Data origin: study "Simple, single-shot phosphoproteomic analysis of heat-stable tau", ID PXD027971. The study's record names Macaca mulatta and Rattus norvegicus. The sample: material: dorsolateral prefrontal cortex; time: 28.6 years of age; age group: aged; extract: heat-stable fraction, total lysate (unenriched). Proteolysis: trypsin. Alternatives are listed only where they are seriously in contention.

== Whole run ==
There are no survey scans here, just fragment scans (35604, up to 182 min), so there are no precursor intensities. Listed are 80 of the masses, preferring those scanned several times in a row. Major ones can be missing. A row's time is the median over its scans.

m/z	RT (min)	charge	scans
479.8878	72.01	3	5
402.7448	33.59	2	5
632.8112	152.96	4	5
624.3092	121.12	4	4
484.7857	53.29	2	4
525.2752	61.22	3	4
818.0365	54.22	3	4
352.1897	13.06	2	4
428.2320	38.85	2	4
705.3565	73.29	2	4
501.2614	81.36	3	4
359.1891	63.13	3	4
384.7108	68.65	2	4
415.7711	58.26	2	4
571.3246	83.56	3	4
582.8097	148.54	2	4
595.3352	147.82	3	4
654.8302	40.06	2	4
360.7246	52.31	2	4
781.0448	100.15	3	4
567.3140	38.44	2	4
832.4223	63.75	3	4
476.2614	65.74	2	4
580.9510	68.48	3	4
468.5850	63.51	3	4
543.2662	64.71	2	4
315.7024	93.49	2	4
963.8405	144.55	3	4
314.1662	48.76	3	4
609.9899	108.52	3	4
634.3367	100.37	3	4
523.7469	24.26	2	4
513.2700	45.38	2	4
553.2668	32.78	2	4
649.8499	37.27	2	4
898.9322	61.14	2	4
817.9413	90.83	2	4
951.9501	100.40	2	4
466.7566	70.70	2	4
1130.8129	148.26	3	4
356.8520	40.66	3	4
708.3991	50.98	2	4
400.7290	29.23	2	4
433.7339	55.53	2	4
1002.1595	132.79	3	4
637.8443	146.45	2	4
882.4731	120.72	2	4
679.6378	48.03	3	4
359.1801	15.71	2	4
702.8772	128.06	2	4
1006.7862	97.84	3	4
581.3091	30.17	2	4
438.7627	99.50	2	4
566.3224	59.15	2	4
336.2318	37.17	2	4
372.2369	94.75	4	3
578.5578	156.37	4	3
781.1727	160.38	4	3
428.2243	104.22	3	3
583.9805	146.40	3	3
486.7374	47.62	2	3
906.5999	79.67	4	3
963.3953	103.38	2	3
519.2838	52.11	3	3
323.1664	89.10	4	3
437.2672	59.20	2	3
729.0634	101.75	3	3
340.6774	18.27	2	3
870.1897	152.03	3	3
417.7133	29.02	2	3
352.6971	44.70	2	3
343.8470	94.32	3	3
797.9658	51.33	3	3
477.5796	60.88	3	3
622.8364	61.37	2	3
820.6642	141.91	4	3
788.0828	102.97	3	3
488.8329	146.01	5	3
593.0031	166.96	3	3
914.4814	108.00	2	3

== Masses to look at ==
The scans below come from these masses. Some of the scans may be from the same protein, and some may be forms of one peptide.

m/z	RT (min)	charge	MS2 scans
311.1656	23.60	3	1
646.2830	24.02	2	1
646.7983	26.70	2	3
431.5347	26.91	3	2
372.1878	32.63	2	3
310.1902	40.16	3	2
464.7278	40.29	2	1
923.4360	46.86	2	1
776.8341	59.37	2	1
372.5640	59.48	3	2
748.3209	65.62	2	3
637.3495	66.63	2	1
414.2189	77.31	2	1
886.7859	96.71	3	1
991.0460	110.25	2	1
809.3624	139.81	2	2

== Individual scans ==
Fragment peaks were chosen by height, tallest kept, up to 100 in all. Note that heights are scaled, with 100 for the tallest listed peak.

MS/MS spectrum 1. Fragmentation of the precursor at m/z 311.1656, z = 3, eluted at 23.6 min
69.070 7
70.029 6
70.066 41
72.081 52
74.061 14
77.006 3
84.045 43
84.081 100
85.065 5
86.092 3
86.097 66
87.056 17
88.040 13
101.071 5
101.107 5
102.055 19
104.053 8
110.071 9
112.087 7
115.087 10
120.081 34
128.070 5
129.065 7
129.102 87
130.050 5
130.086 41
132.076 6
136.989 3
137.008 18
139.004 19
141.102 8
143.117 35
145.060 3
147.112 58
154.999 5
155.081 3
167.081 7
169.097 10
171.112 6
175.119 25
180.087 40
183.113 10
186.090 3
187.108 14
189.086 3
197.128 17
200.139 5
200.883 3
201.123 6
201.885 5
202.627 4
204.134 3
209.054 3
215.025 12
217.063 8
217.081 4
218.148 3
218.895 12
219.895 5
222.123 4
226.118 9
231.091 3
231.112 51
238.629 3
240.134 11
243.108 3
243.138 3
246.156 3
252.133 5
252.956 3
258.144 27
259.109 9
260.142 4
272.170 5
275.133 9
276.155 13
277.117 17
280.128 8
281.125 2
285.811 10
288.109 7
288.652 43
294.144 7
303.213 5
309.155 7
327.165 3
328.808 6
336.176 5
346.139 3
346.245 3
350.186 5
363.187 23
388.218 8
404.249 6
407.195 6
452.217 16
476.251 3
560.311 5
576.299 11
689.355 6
Peak labels: [(147.11, "y1"), (74.06, "y1²⁺"), (276.16, "y2"), (404.25, "y3"), (202.63, "y3²⁺"), (260.14, "y4²⁺"), (576.30, "y5"), (288.65, "y5²⁺"), (243.11, "b2"), (129.10, "y1-H2O"), (130.09, "y1-NH3"), (258.14, "y2-H2O"), (87.06, "a1"), (84.05, "Imm-E-H2O"), (84.08, "Imm-K-NH3"), (86.10, "Imm-L/I"), (88.04, "Imm-D"), (101.07, "Imm-Q"), (101.11, "Imm-K"), (102.06, "Imm-E")]
Shortlist:
1. NQIGDKEK, probability 99%
Protein: Endoplasmic reticulum chaperone BIP (HSPA5, F7C3R1)

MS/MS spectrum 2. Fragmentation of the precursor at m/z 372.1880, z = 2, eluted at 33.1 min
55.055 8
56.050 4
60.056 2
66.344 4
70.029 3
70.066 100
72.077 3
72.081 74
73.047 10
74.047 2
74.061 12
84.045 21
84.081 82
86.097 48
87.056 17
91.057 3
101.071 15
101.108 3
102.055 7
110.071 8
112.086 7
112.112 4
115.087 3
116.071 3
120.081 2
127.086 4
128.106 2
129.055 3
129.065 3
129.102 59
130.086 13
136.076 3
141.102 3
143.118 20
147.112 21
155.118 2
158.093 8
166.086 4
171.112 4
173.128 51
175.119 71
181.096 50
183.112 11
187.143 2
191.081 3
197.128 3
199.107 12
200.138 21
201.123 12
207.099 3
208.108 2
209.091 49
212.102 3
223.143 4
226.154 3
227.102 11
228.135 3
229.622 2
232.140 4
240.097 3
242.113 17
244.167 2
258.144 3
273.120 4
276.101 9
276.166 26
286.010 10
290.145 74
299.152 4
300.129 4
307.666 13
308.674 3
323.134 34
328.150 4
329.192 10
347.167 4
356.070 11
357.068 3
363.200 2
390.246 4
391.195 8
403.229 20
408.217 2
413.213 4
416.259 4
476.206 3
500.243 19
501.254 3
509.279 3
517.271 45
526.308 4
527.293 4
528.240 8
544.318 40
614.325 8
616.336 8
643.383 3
Peak labels: none made
Shortlist: unassigned

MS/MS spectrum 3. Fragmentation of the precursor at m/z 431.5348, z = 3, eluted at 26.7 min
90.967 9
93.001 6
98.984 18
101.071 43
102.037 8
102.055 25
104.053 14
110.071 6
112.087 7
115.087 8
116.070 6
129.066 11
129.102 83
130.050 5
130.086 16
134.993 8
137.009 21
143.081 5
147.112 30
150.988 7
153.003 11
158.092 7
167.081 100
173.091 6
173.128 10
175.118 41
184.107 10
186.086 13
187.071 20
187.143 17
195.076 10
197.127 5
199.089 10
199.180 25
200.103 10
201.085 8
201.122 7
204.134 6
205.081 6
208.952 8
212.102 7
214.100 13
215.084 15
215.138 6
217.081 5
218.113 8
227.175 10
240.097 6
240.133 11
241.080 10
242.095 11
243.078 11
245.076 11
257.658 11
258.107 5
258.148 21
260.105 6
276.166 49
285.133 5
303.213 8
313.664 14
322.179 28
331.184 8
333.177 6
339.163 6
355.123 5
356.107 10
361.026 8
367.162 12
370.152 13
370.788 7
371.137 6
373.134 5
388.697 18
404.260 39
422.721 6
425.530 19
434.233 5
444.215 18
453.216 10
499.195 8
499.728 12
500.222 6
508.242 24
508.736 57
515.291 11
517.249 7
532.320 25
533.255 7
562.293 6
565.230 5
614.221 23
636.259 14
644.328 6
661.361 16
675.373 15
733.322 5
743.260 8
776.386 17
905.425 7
Peak labels: [(175.12, "y1"), (276.17, "y2"), (404.26, "y3"), (532.32, "y4"), (661.36, "y5"), (331.18, "y5²⁺"), (776.39, "y6"), (388.70, "y6²⁺"), (905.43, "y7"), (453.22, "y7²⁺"), (517.25, "y8²⁺"), (260.11, "b2"), (158.09, "y1-NH3"), (515.29, "y4-NH3"), (257.66, "y4-H2O²⁺"), (258.15, "y4-NH3²⁺"), (644.33, "y5-NH3"), (322.18, "y5-H2O²⁺"), (444.22, "y7-H2O²⁺"), (508.24, "y8-H2O²⁺"), (508.74, "y8-NH3²⁺"), (242.10, "b2-H2O"), (243.08, "b2-NH3"), (370.15, "b3-H2O"), (371.14, "b3-NH3"), (499.20, "b4-H2O"), (614.22, "b5-H2O"), (743.26, "b6-H2O"), (101.07, "a1"), (425.53, "prec-H2O³⁺"), (217.08, "int. ED-CO"), (240.10, "int. QE-H2O"), (245.08, "int. ED"), (258.11, "int. QE"), (355.12, "int. QED-H2O"), (373.13, "int. QED"), (102.06, "Imm-E"), (104.05, "Imm-M"), (112.09, "Imm-R-NH3")]
Shortlist:
1. QMQEDEQKTR, probability 99%
Protein: Paralemmin-1 (PALM, A0A1D5QN16)

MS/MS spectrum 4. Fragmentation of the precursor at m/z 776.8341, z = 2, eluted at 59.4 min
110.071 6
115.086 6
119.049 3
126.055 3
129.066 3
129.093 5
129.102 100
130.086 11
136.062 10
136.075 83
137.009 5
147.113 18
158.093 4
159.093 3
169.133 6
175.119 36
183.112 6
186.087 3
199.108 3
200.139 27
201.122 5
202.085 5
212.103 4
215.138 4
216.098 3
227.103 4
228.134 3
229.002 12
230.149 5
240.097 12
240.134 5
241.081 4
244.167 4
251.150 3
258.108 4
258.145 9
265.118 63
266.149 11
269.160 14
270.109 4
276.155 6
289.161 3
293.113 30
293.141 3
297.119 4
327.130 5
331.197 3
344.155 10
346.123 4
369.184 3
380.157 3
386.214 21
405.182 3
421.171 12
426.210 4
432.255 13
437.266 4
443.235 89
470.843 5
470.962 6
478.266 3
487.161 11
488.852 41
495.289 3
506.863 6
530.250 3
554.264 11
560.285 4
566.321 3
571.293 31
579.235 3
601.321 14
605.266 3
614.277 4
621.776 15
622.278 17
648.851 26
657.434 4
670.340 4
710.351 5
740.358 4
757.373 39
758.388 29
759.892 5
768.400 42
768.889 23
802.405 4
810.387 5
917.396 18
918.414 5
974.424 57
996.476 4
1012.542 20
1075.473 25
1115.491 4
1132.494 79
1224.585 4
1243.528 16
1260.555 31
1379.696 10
Peak labels: [(175.12, "y1"), (289.16, "y2"), (386.21, "y3"), (443.24, "y4"), (571.29, "y5"), (757.37, "y6"), (917.40, "y7"), (974.42, "y8"), (1075.47, "y9"), (1132.49, "y10"), (1260.56, "y11"), (293.11, "b2"), (421.17, "b3"), (579.24, "b5"), (158.09, "y1-NH3"), (369.18, "y3-NH3"), (426.21, "y4-NH3"), (554.26, "y5-NH3"), (1243.53, "y11-NH3"), (621.78, "y11-H2O²⁺"), (265.12, "a2"), (186.09, "int. QG"), (212.10, "int. PN"), (216.10, "int. GTG"), (240.10, "int. EQ-H2O"), (258.11, "int. EQ"), (344.16, "int. QGTG"), (136.08, "Imm-Y"), (159.09, "Imm-W"), (622.28, "y11-H2O²⁺ M+1")]
Shortlist:
1. YEQGTGC(+57.02)WQGPNR, probability 99%
Protein: Glucosidase 2 subunit beta (EGK_10129, G7NL79)

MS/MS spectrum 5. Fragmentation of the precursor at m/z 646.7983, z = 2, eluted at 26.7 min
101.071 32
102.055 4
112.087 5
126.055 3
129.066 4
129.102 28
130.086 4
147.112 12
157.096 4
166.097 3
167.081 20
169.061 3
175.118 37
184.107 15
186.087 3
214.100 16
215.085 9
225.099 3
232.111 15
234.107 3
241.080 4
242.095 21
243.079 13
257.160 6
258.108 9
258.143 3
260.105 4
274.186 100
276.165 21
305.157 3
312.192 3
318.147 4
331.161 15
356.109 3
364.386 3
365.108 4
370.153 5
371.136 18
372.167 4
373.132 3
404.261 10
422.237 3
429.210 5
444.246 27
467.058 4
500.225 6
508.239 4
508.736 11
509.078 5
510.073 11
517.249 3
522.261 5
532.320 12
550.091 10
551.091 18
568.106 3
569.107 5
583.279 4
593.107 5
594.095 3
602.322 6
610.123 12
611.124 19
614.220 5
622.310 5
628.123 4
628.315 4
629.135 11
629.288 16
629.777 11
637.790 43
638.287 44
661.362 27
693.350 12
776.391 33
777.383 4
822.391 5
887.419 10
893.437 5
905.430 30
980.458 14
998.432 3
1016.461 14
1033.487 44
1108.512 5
The same neutral mass as scan 3, at another charge and at about the same time. Shared peaks include that scan's y1, y2, y3, y4, y5, y6, y7 and y8²⁺.
Peak labels: [(175.12, "y1"), (276.17, "y2"), (404.26, "y3"), (532.32, "y4"), (661.36, "y5"), (776.39, "y6"), (905.43, "y7"), (1033.49, "y8"), (517.25, "y8²⁺"), (260.11, "b2"), (887.42, "y7-H2O"), (1016.46, "y8-NH3"), (508.24, "y8-H2O²⁺"), (508.74, "y8-NH3²⁺"), (242.10, "b2-H2O"), (243.08, "b2-NH3"), (370.15, "b3-H2O"), (371.14, "b3-NH3"), (614.22, "b5-H2O"), (101.07, "a1"), (232.11, "a2"), (637.79, "prec-H2O²⁺"), (638.29, "prec-NH3²⁺"), (257.16, "int. QK"), (258.11, "int. QE"), (373.13, "int. QED"), (102.06, "Imm-E"), (112.09, "Imm-R-NH3")]
Shortlist:
1. QMQEDEQKTR, probability 99%
Protein: Paralemmin-1 (PALM, A0A1D5QN16)

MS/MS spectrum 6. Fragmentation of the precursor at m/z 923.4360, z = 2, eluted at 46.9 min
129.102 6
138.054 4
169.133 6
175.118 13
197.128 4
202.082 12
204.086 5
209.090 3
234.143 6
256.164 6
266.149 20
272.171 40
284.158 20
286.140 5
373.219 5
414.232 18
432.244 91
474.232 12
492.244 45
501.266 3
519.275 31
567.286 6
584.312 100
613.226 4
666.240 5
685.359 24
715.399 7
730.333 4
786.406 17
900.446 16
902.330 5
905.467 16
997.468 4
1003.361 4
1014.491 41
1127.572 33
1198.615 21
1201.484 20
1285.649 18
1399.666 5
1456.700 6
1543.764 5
Peak labels: [(175.12, "y1"), (272.17, "y2"), (373.22, "y3"), (584.31, "y5"), (685.36, "y6"), (786.41, "y7"), (900.45, "y8"), (1014.49, "y9"), (1127.57, "y10"), (1198.62, "y11"), (1285.65, "y12"), (1399.67, "y13"), (1456.70, "y14"), (567.29, "y5-NH3"), (997.47, "y9-NH3"), (202.08, "int. SN")]
Shortlist:
1. TSNSGNSALNNTTPNTPR, probability 99%
Protein: Myocardin related transcription factor B (MRTFB, F7H4J7)

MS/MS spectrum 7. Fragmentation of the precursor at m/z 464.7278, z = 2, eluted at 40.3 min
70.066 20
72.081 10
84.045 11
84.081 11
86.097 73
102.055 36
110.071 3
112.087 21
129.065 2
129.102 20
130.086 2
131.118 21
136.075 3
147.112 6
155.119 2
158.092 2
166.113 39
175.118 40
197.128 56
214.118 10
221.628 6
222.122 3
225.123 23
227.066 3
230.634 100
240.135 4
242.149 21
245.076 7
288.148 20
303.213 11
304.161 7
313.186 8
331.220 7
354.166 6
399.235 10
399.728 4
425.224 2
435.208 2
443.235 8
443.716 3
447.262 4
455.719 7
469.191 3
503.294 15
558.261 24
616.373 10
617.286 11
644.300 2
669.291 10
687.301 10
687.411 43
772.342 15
Peak labels: [(175.12, "y1"), (331.22, "y2"), (288.15, "y4²⁺"), (225.12, "b2"), (354.17, "b3"), (469.19, "b4"), (158.09, "y1-NH3"), (443.24, "y3-NH3"), (558.26, "y4-NH3"), (687.30, "y5-NH3"), (84.05, "a1"), (197.13, "a2"), (455.72, "prec-H2O²⁺"), (86.10, "Imm-L/I"), (102.06, "Imm-E"), (112.09, "Imm-R-NH3")]
Shortlist:
1. (-17.03)-QLEDERR, probability 95%
Protein: Paralemmin-1 (PALM, A0A1D5QN16)
Probable second peptide in the scan: LQAIAEKR (2+, m/z 464.78): b2 242.15, y2 303.21, b3 313.19, y4 503.29, y5 616.37, y6 687.41

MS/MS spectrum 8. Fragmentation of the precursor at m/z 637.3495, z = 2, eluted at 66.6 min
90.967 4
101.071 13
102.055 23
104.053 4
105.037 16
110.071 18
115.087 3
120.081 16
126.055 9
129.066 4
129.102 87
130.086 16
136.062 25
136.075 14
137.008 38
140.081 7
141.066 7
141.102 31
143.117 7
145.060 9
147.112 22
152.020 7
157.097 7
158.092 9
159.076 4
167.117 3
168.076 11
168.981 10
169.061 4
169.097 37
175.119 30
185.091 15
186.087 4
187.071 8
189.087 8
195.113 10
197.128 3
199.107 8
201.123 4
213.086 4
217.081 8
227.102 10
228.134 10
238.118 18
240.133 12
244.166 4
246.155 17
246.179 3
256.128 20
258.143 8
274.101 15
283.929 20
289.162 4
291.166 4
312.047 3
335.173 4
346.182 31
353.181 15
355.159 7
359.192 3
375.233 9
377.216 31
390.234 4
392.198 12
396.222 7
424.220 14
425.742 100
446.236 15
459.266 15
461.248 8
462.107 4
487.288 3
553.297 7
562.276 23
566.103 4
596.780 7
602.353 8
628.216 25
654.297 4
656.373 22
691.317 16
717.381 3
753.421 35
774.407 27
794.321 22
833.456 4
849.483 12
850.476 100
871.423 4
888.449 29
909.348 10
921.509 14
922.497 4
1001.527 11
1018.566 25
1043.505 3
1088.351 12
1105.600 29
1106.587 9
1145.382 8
Peak labels: [(175.12, "y1"), (446.24, "y4"), (656.37, "y6"), (753.42, "y7"), (377.22, "y7²⁺"), (850.48, "y8"), (425.74, "y8²⁺"), (921.51, "y9"), (1018.57, "y10"), (1105.60, "y11"), (553.30, "y11²⁺"), (169.10, "b2"), (256.13, "b3"), (353.18, "b4"), (424.22, "b5"), (158.09, "y1-NH3"), (833.46, "y8-NH3"), (1001.53, "y10-NH3"), (238.12, "b3-H2O"), (335.17, "b4-H2O"), (141.10, "a2"), (228.13, "a3"), (396.22, "a5")]
Shortlist:
1. APSPAPPPLPSSR, probability 99%
Protein: BAR/IMD domain-containing adapter protein 2-like 2 (BAIAP2L2, F7HN25)
Probable second peptide in the scan: SGELNGDQVSLR (2+, m/z 637.82): b2 145.06, b3 274.10, y3 375.23, y7 774.41, y8 888.45

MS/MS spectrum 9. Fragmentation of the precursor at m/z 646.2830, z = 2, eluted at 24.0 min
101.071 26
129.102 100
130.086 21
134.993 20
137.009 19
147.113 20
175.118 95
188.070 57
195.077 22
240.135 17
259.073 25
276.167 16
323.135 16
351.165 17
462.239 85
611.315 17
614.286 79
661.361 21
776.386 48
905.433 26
Compared with scan 5, this peptide measures about 1.03 Da lighter. The peaks in common include that scan's y1, y2, y5, y6 and y7. Shifted by that mass: scan 5's b2 to 259.07.
Peak labels: [(175.12, "y1"), (276.17, "y2"), (661.36, "y5"), (776.39, "y6"), (905.43, "y7"), (259.07, "b2"), (195.08, "b2-CH4SO"), (323.14, "b3-CH4SO"), (614.29, "prec-CH4SO²⁺"), (101.07, "Imm-Q")]
Shortlist:
1. (-17.03)-QM(+15.99)QEDEQKTR, probability 99%
Protein: Paralemmin-1 (PALM, A0A1D5QN16)

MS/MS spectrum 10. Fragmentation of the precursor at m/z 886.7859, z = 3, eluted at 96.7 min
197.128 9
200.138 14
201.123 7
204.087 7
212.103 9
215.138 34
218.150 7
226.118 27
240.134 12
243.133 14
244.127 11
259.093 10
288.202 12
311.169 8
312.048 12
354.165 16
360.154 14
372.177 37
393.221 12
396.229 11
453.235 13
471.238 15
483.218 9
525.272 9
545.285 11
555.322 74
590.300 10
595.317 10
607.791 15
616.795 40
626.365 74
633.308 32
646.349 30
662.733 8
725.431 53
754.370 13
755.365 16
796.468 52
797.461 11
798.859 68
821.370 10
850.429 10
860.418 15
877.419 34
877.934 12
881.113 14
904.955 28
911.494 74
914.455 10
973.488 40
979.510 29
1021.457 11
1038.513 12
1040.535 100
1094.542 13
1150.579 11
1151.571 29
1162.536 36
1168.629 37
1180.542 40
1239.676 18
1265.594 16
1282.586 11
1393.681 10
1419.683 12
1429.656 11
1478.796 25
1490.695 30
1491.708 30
Peak labels: [(555.32, "y5"), (626.37, "y6"), (725.43, "y7"), (796.47, "y8"), (911.49, "y9"), (1040.54, "y10"), (1168.63, "y11"), (1239.68, "y12"), (1478.80, "y15"), (904.96, "y19²⁺"), (973.49, "y20²⁺"), (1094.54, "y22²⁺"), (243.13, "b2"), (372.18, "b3"), (471.24, "b4"), (850.43, "b7"), (1180.54, "b11"), (1419.68, "b14"), (1490.70, "b15"), (354.17, "b3-H2O"), (453.24, "b4-H2O"), (1162.54, "b11-H2O"), (215.14, "a2"), (881.11, "prec-NH3³⁺"), (197.13, "int. PV"), (200.14, "int. AK"), (240.13, "int. APA"), (311.17, "int. APAA"), (1491.71, "b15 M+1")]
Shortlist:
1. EIEVLEHGDSAPAAAKEN(+0.98)AVAPSPVR, probability 99%
Protein: Paralemmin-1 (PALM, A0A1D5QN16)

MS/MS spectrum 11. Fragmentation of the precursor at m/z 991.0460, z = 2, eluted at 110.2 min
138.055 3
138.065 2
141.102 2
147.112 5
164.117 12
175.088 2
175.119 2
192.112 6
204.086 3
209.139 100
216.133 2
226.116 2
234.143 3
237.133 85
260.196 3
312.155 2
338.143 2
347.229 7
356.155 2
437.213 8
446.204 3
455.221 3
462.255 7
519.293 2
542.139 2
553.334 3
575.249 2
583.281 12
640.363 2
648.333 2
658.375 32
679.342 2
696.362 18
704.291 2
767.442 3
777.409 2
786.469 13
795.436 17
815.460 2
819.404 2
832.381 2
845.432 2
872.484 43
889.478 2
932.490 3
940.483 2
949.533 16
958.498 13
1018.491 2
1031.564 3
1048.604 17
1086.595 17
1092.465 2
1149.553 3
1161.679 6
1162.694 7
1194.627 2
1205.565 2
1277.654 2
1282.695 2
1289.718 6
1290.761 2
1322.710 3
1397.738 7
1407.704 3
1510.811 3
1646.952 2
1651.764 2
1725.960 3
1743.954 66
Peak labels: none made
Shortlist: unassigned
Some peaks fit a peptide that may have been co-isolated: HVPGGGSVQIVYKPVDLSK (2+, m/z 990.55): y1 147.11, y2 234.14, b2 237.13, y3 347.23, y4 462.26, y6 658.38, y7 786.47, b10 932.49, y8 949.53, b11 1031.56, y9 1048.60, b12 1194.63, y17 1743.95

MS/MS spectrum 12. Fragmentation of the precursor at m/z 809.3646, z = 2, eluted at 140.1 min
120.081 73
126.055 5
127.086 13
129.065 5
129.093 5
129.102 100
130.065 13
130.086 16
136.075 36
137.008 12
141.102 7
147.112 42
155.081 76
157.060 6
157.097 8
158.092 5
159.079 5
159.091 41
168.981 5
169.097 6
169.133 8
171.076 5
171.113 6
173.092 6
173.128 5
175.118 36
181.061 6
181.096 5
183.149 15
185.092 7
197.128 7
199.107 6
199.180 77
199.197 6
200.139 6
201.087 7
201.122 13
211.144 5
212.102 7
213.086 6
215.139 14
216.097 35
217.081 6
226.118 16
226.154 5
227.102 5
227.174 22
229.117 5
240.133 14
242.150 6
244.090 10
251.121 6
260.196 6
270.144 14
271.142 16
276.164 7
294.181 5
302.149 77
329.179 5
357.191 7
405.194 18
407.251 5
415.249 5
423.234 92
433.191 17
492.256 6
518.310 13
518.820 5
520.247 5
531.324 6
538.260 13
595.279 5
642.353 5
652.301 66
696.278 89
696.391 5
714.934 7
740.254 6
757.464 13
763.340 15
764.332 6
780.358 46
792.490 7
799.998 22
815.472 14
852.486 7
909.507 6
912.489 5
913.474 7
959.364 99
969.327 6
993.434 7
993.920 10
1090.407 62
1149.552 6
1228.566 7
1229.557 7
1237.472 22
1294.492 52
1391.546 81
Peak labels: none made
Shortlist: unassigned

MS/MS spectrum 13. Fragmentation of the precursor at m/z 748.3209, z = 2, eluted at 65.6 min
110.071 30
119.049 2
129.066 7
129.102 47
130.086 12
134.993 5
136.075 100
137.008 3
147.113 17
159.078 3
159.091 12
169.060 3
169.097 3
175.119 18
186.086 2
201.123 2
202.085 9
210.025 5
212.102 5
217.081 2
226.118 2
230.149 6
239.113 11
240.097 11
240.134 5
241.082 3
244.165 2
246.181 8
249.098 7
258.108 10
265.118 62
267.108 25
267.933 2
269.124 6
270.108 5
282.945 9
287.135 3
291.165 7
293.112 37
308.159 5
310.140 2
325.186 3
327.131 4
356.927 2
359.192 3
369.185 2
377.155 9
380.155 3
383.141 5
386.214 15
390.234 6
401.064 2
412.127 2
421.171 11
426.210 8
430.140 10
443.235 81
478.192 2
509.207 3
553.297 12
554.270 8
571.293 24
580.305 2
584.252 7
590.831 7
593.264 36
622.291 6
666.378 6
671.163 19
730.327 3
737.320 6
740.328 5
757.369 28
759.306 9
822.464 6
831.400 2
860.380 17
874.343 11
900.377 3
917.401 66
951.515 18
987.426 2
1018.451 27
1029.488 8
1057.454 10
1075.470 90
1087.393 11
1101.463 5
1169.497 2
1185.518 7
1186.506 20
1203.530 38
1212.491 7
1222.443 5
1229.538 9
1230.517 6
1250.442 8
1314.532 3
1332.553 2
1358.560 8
Compared with scan 4, this peptide measures about 57.03 Da lighter. Shared peaks include scan 4's b2, b3, y1, y3, y4, y5 and y6. Shifted by that mass: that scan's y7 to 860.38, y8 to 917.40, y9 to 1018.45, y10 to 1075.47, y11 to 1203.53.
Peak labels: [(175.12, "y1"), (386.21, "y3"), (443.24, "y4"), (571.29, "y5"), (757.37, "y6"), (860.38, "y7"), (917.40, "y8"), (1018.45, "y9"), (1075.47, "y10"), (1203.53, "y11"), (293.11, "b2"), (421.17, "b3"), (478.19, "b4"), (369.19, "y3-NH3"), (426.21, "y4-NH3"), (554.27, "y5-NH3"), (900.38, "y8-NH3"), (1057.45, "y10-H2O"), (1185.52, "y11-H2O"), (1186.51, "y11-NH3"), (593.26, "y11-H2O²⁺"), (265.12, "a2"), (159.08, "int. GT"), (186.09, "int. QG"), (212.10, "int. PN"), (240.10, "int. EQ-H2O"), (258.11, "int. EQ"), (269.12, "int. GPN"), (287.14, "int. QGT"), (136.08, "Imm-Y"), (159.09, "Imm-W")]
Shortlist:
1. YEQGTGCWQGPNR, probability 99%
Protein: Glucosidase 2 subunit beta (EGK_10129, G7NL79)

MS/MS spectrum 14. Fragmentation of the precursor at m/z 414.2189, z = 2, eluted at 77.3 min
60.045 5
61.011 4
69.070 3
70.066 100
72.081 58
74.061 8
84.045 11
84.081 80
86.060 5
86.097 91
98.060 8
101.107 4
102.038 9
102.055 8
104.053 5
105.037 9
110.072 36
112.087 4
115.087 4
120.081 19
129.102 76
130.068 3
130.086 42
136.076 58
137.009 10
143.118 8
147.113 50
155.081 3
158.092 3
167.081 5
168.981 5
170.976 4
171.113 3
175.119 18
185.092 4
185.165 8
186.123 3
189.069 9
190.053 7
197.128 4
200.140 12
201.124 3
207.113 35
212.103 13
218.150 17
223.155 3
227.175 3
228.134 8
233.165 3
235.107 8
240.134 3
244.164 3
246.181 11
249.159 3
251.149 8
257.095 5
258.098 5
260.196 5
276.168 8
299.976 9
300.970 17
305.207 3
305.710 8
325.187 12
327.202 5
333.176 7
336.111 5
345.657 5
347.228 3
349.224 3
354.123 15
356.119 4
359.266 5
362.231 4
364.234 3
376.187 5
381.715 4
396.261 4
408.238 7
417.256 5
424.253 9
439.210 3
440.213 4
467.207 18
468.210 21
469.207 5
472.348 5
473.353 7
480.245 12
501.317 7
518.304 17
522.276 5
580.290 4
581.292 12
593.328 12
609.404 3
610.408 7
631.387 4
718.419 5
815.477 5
Peak labels: [(147.11, "y1"), (218.15, "y2"), (333.18, "y3"), (480.25, "y4"), (593.33, "y5"), (235.11, "b2"), (129.10, "y1-H2O"), (130.09, "y1-NH3"), (200.14, "y2-H2O"), (201.12, "y2-NH3"), (207.11, "a2"), (376.19, "int. IFD"), (84.08, "Imm-K-NH3"), (86.10, "Imm-L/I"), (101.11, "Imm-K"), (120.08, "Imm-F"), (136.08, "Imm-Y")]
Shortlist:
1. AYIFDAK, probability 80%
Protein: Rabenosyn, RAB effector (RBSN, H9FYC8), if the peptide is right

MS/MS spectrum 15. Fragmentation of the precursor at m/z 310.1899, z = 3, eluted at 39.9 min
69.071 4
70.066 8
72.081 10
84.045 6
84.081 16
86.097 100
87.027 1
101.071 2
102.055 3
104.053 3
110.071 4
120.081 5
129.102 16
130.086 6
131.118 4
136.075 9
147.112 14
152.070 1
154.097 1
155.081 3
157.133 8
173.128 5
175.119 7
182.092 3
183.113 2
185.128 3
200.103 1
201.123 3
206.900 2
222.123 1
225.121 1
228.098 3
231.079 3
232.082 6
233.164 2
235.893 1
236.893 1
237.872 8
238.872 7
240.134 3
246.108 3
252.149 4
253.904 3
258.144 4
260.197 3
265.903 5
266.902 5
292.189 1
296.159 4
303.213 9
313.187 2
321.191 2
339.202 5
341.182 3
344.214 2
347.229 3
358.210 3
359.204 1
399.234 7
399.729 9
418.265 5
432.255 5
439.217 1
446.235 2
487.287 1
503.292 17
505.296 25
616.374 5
Peak labels: [(175.12, "y1"), (303.21, "y2"), (432.26, "y3"), (503.29, "y4"), (252.15, "y4²⁺"), (616.37, "y5"), (344.21, "y6²⁺"), (313.19, "b3"), (399.23, "y7-H2O²⁺"), (399.73, "y7-NH3²⁺"), (225.12, "b2-NH3"), (296.16, "b3-NH3"), (157.13, "int. AI-CO"), (185.13, "int. AI"), (200.10, "int. QA"), (240.13, "int. EK-H2O"), (258.14, "int. EK"), (84.05, "Imm-E-H2O"), (84.08, "Imm-K-NH3"), (86.10, "Imm-L/I"), (101.07, "Imm-Q"), (102.06, "Imm-E")]
Shortlist:
1. LQAIAEKR, probability 99%
Protein: Paralemmin-1 (PALM, A0A1D5QN16)

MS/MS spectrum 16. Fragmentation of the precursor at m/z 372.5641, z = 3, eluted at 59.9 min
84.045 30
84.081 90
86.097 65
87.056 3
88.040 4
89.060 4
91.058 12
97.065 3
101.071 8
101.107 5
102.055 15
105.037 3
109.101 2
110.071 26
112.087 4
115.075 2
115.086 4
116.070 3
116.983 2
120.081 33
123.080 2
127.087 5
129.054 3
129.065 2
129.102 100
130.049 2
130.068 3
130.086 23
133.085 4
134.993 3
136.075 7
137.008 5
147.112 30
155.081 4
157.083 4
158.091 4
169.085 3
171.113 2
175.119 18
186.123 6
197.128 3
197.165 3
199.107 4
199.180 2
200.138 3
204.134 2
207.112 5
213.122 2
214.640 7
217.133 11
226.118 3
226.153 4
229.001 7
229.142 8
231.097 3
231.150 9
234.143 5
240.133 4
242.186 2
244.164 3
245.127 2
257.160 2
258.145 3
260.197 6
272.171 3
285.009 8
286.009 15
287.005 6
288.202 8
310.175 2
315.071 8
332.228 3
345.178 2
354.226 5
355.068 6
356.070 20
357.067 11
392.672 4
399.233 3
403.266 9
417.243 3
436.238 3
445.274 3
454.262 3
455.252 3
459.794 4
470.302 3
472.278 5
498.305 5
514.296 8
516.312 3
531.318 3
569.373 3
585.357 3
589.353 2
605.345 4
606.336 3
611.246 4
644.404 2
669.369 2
Peak labels: [(147.11, "y1"), (332.23, "y3"), (403.27, "y4"), (531.32, "y5"), (644.40, "y6"), (242.19, "b2"), (472.28, "b4"), (585.36, "b5"), (129.10, "y1-H2O"), (130.09, "y1-NH3"), (514.30, "y5-NH3"), (454.26, "b4-H2O"), (455.25, "b4-NH3"), (101.11, "a1"), (84.05, "Imm-E-H2O"), (84.08, "Imm-K-NH3"), (86.10, "Imm-L/I"), (101.07, "Imm-Q"), (102.06, "Imm-E")]
Shortlist:
1. KLTELQAGKK, probability 99%
Protein: Glucosidase 2 subunit beta (EGK_10129, G7NL79)

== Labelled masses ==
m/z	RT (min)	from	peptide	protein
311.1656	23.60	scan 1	NQIGDKEK	HSPA5
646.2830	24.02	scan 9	(-17.03)-QM(+15.99)QEDEQKTR	PALM
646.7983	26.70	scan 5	QMQEDEQKTR	PALM
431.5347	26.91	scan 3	QMQEDEQKTR	PALM
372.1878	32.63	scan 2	unknown	-
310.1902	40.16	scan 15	LQAIAEKR	PALM
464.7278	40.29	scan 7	(-17.03)-QLEDERR	PALM
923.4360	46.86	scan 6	TSNSGNSALNNTTPNTPR	MRTFB
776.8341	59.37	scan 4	YEQGTGC(+57.02)WQGPNR	Glucosidase 2 subunit beta (G7NL79)
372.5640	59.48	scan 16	KLTELQAGKK	Glucosidase 2 subunit beta (G7NL79)
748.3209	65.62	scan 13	YEQGTGCWQGPNR	Glucosidase 2 subunit beta (G7NL79)
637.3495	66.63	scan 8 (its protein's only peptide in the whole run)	APSPAPPPLPSSR	BAIAP2L2 (rests on one peptide)
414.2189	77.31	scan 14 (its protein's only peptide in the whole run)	AYIFDAK (uncertain)	RBSN, if the peptide is right (rests on one peptide)
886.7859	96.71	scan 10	EIEVLEHGDSAPAAAKEN(+0.98)AVAPSPVR	PALM
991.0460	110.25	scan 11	unknown	-
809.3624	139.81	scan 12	unknown	-

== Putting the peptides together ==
- Scans 3, 5, 7, 9, 10 and 15: 4 peptides of Paralemmin-1 (PALM, A0A1D5QN16). These scans cover residues 15-22, 34-40, 73-82 and 94-119 of its 387 residues.
- Scans 4, 13 and 16: 2 peptides of Glucosidase 2 subunit beta (EGK_10129, G7NL79). These scans cover residues 158-167 and 508-520 of its 555 residues.